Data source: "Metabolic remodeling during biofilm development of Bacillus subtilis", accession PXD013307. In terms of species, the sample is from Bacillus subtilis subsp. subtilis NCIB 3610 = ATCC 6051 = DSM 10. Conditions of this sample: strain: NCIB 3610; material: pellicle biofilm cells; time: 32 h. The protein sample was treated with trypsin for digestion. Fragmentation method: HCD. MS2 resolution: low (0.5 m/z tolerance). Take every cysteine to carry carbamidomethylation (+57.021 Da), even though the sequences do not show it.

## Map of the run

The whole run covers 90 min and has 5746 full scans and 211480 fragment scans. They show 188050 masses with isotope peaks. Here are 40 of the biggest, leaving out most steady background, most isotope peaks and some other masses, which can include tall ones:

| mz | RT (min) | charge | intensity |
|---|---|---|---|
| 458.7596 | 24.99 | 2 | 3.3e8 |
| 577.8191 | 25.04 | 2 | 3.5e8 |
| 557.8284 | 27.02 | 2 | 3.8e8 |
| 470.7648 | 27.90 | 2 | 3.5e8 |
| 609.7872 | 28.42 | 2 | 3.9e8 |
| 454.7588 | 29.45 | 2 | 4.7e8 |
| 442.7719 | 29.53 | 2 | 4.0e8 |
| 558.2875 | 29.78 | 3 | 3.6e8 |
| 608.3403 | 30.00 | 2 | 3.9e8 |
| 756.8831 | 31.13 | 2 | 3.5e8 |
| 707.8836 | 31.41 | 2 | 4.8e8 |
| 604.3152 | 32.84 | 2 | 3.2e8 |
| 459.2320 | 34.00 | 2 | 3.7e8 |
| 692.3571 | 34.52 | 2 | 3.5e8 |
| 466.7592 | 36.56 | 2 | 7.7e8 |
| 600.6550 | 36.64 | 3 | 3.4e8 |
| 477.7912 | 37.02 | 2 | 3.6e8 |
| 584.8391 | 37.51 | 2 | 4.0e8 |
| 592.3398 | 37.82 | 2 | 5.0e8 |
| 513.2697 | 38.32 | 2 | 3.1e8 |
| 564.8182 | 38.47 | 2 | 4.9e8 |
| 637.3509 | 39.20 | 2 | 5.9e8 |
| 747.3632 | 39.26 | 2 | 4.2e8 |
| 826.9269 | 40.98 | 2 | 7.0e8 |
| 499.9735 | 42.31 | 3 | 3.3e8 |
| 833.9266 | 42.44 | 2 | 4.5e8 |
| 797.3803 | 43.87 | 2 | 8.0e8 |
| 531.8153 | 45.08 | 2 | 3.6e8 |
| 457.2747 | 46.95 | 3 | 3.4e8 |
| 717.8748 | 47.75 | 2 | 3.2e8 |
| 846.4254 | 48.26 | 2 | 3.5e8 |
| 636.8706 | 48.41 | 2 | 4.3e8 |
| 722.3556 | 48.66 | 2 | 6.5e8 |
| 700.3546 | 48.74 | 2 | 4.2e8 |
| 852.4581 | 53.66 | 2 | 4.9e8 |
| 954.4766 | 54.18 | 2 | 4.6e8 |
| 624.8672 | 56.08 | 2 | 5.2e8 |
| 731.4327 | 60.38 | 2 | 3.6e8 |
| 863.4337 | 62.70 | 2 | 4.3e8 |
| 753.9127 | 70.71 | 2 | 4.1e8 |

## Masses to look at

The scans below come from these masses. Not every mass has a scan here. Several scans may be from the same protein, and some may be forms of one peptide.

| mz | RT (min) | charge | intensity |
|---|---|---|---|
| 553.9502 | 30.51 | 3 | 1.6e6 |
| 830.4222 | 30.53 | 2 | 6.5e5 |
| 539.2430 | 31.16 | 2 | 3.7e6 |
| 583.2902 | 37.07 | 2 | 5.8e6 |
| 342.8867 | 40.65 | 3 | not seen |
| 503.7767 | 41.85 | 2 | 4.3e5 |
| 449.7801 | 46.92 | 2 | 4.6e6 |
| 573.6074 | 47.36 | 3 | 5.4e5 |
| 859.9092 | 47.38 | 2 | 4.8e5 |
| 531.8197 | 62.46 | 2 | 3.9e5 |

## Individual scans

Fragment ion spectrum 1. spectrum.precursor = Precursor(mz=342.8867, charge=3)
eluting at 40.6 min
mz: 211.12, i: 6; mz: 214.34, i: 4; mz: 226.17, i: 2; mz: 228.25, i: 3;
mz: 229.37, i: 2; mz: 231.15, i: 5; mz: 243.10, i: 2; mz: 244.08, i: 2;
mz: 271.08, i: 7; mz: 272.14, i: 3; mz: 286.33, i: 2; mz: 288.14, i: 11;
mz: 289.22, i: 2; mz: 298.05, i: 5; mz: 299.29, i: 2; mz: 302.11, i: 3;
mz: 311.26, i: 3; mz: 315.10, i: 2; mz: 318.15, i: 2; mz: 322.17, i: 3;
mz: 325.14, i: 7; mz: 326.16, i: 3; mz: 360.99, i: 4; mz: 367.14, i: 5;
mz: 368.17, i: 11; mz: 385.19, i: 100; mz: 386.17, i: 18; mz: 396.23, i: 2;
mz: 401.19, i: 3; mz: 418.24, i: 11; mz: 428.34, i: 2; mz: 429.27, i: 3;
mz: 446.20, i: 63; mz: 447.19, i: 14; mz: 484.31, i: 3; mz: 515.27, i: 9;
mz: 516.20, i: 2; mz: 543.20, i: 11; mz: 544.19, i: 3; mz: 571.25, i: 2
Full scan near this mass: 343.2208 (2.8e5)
Assigned peaks: 288.14 = y2 +IR; 385.19 = y3 +P; 484.31 = y4 +V; 446.20 = b4; 543.20 = b5 +P; 368.17 = y3-NH3; 515.27 = a5; 386.17 = y3 13C; 447.19 = b4 13C; 544.19 = b5 13C
Top candidate: KLGFPVPIR 95%

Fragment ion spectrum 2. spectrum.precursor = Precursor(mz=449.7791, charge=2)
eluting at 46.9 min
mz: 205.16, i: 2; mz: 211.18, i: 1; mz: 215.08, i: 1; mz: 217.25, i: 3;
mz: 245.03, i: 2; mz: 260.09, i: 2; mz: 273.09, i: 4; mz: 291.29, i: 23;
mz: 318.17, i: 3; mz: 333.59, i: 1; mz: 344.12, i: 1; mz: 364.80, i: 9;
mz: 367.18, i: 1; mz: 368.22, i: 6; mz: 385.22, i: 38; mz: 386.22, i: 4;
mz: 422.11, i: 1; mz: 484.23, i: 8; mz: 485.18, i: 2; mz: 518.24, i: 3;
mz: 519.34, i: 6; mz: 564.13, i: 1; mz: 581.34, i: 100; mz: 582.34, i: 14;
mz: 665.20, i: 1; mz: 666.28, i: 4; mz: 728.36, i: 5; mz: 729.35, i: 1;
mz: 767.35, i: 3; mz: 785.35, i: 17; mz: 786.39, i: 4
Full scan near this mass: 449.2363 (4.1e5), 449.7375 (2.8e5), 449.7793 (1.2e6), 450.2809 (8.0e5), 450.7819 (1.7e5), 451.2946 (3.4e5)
Against scan 1, this peptide measures about 128.09 Da lighter. Recurring here: that scan's y3 and y4. Moved by the same mass: scan 1's b4 to 318.17 (b3 here).
Assigned peaks: 385.22 = y3 +PIR; 484.23 = y4 +V; 581.34 = y5 +P; 291.29 = y5 2+; 728.36 = y6 +F; 364.80 = y6 2+; 785.35 = y7 +G; 318.17 = b3 +LGF; 368.22 = y3-NH3; 767.35 = y7-H2O; 386.22 = y3 13C; 485.18 = y4 13C; 582.34 = y5 13C; 729.35 = y6 13C; 786.39 = y7 13C
Top candidate: LGFPVPIR 99%

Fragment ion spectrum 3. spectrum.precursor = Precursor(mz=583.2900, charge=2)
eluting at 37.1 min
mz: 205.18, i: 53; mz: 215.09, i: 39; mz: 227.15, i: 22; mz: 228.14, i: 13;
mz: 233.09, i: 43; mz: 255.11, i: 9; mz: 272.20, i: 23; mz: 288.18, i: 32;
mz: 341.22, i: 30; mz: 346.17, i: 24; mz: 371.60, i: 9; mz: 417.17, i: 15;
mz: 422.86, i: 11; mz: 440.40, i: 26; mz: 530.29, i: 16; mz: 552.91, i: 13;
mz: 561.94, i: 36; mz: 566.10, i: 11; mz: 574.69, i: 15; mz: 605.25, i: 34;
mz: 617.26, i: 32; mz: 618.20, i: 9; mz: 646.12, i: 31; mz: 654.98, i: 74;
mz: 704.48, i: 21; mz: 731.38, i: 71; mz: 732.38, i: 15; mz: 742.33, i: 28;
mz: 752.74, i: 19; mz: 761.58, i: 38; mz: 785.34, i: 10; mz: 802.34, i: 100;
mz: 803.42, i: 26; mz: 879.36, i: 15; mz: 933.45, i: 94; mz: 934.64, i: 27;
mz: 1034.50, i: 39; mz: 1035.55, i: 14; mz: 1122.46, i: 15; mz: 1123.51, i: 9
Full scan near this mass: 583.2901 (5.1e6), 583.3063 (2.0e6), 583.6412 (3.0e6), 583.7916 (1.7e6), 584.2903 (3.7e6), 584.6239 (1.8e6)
Assigned peaks: 288.18 = y2 +LR; 530.29 = y4 +LE; 617.26 = y5 +S; 731.38 = y6 +N; 802.34 = y7 +A; 933.45 = y8 +M; 1034.50 = y9 +T; 233.09 = b2 +MT; 785.34 = y7-NH3; 215.09 = b2-H2O; 346.17 = b3-H2O; 205.18 = a2; 417.17 = y3 or b4-H2O; 732.38 = y6 13C; 803.42 = y7 13C; 934.64 = y8 13C; 1035.55 = y9 13C
Top candidate: MTMANSLELR 99%

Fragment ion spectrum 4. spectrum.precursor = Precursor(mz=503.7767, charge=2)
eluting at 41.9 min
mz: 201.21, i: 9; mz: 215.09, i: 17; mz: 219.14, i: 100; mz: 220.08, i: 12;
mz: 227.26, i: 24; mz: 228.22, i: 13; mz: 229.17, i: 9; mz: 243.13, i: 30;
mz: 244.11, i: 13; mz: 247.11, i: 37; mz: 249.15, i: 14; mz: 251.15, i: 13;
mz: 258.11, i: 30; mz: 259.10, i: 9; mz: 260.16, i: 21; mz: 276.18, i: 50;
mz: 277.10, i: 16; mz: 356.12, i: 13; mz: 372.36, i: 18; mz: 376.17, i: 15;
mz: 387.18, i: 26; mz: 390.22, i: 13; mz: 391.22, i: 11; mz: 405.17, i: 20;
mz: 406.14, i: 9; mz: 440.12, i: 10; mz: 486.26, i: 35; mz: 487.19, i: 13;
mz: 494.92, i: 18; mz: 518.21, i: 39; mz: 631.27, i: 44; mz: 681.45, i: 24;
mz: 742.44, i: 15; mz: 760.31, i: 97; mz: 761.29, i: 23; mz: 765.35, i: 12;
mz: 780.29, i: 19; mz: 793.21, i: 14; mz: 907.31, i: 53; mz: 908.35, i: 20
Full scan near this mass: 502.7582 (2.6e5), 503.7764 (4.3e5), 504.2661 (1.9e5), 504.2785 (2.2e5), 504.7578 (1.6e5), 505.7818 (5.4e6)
Assigned peaks: 276.18 = y2 +EK; 405.17 = y3 +E; 518.21 = y4 +L; 631.27 = y5 +L; 760.31 = y6 +E; 907.31 = y7 +F; 247.11 = b2 +VF; 376.17 = b3 +E; 258.11 = y2-H2O; 387.18 = y3-H2O; 219.14 = a2; 494.92 = p-H2O 2+; 761.29 = y6 13C; 908.35 = y7 13C
Top candidate: VFELLEEK 99%

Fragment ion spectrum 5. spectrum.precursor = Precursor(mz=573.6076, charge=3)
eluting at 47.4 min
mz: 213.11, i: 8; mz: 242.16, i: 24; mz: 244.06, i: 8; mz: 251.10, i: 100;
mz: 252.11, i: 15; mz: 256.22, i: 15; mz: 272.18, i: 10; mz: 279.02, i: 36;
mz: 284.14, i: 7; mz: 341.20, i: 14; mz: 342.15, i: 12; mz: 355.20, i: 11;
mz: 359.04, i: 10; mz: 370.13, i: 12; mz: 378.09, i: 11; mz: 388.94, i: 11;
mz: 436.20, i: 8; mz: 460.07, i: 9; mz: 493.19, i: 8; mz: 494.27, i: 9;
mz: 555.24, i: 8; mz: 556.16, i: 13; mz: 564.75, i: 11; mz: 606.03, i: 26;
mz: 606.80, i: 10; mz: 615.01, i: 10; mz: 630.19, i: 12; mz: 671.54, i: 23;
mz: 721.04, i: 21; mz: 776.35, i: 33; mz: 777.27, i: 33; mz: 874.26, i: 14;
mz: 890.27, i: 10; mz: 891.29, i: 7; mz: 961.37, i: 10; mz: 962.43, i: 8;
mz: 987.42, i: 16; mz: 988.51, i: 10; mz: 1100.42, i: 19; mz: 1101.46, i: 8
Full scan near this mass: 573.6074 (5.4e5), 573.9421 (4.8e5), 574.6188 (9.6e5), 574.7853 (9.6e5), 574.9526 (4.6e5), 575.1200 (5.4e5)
Assigned peaks: 493.19 = y4; 630.19 = y5 +H; 874.26 = y7 +ED; 987.42 = y8 +L; 494.27 = y8 2+; 1100.42 = y9 +L; 615.01 = y10 2+ +Q; 671.54 = y11 2+ +L; 721.04 = y12 2+ +V; 279.02 = b2 +DY; 378.09 = b3 +V; 244.06 = y2-H2O; 251.10 = a2; 988.51 = y8 13C; 1101.46 = y9 13C
Top candidate: DYVLQLLEDHCADK 99%

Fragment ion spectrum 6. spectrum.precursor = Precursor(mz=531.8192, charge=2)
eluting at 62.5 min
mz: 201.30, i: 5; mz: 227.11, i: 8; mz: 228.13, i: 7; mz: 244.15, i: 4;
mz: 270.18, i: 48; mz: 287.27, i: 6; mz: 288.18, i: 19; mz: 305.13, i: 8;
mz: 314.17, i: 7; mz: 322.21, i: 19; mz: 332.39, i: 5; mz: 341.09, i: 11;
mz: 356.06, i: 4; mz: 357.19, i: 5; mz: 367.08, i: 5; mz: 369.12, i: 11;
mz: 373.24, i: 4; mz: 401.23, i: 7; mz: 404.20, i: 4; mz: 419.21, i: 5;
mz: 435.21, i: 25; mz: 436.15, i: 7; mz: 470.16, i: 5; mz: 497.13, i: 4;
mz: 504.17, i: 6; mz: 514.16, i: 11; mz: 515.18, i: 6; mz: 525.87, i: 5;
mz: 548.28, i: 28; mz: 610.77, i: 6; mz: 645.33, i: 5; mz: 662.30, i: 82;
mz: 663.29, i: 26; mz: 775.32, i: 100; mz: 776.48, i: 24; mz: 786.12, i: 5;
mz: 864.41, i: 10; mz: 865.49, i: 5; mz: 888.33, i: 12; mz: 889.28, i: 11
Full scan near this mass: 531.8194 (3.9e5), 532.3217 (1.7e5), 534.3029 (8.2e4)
Assigned peaks: 322.21 = y2 +FR; 435.21 = y3 +L; 548.28 = y4 +L; 662.30 = y5 +N; 775.32 = y6 +L; 288.18 = b3 +SSI; 401.23 = b4 +L; 305.13 = y2-NH3; 645.33 = y5-NH3; 270.18 = b3-H2O; 497.13 = b5-H2O; 373.24 = a4; 888.33 = b8 or y7; 436.15 = y3 13C; 663.29 = y5 13C; 776.48 = y6 13C
Top candidate: SSILNLLFR 99%

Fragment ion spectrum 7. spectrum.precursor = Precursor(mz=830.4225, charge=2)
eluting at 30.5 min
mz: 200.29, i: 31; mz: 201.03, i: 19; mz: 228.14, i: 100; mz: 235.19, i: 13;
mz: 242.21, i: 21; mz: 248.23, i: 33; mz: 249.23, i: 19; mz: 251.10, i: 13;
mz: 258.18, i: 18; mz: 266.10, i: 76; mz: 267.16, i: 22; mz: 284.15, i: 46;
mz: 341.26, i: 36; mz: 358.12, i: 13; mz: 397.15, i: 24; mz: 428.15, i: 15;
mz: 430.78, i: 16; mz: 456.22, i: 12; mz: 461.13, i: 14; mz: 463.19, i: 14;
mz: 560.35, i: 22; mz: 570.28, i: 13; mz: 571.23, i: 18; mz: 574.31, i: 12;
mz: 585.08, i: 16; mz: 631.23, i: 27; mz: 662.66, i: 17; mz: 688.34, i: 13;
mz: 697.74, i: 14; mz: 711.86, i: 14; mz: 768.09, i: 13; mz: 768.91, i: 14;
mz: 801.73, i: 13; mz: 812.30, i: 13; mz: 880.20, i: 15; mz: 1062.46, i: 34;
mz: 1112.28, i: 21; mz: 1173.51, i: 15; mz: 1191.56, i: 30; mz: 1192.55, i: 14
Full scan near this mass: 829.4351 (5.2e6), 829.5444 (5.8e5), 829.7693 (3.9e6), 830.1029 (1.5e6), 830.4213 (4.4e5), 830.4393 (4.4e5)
Assigned peaks: 284.15 = y2 +HK; 397.15 = y3 +I; 560.35 = y4 +Y; 631.23 = y5 +A; 1062.46 = y9; 1191.56 = y10 +E; 228.14 = b2 +NI; 341.26 = b3 +I; 266.10 = y2-H2O; 1173.51 = y10-H2O; 200.29 = a2; 570.28 = a5; 1192.55 = y10 13C
Top candidate: NIIQESQTDAYIHK 99%

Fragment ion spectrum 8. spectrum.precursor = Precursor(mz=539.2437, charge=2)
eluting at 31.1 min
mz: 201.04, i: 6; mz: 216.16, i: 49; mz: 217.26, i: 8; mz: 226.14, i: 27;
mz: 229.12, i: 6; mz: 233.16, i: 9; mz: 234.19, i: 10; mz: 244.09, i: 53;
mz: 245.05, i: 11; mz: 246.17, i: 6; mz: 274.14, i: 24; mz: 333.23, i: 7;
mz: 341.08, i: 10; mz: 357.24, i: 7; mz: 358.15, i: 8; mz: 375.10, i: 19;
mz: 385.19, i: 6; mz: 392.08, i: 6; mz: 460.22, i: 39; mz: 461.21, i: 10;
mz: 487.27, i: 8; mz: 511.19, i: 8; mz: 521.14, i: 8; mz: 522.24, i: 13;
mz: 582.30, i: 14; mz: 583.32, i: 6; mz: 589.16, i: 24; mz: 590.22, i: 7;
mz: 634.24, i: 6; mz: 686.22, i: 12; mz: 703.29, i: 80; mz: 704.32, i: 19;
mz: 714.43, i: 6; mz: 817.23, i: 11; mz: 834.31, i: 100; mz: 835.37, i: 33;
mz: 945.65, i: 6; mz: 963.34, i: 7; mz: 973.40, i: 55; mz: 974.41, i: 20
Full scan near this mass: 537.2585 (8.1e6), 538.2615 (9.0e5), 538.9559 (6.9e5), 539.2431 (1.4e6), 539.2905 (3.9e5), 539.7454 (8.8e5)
Assigned peaks: 274.14 = y2 +VR; 460.22 = y3 +W; 589.16 = y4 +E; 703.29 = y5 +N; 834.31 = y6 +M; 963.34 = y7 +E; 244.09 = b2 +NE; 375.10 = b3 +M; 686.22 = y5-NH3; 817.23 = y6-NH3; 226.14 = b2-H2O; 357.24 = b3-H2O; 358.15 = b3-NH3; 216.16 = a2; 461.21 = y3 13C; 704.32 = y5 13C; 835.37 = y6 13C
Top candidate: NEMNEWVR 99%

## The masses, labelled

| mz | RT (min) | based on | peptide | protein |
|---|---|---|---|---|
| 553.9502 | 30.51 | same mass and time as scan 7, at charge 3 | NIIQESQTDAYIHK | asnB |
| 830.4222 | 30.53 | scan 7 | NIIQESQTDAYIHK | asnB |
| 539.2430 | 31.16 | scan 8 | NEMNEWVR | asnB |
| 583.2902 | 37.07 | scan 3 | MTMANSLELR | asnB |
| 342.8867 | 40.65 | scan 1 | KLGFPVPIR | asnB |
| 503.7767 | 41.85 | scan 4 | VFELLEEK | yheH |
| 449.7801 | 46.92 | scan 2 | LGFPVPIR | asnB |
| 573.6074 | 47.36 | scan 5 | DYVLQLLEDHCADK | asnB |
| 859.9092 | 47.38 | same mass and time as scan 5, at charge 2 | DYVLQLLEDHCADK | asnB |
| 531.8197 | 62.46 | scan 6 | SSILNLLFR | yheH |

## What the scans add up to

- Scans 1, 2, 3, 5, 7 and 8: 6 peptides of Asparagine synthetase [glutamine-hydrolyzing] 1 (asnB, P54420). These scans cover residues 488-497, 544-552 and 557-592 of its 632 residues.
- Scans 4 and 6: 2 peptides of Probable multidrug resistance ABC transporter ATP-binding/permease protein YheH (yheH, O07549). These scans cover residues 406-413 and 470-478 of its 673 residues.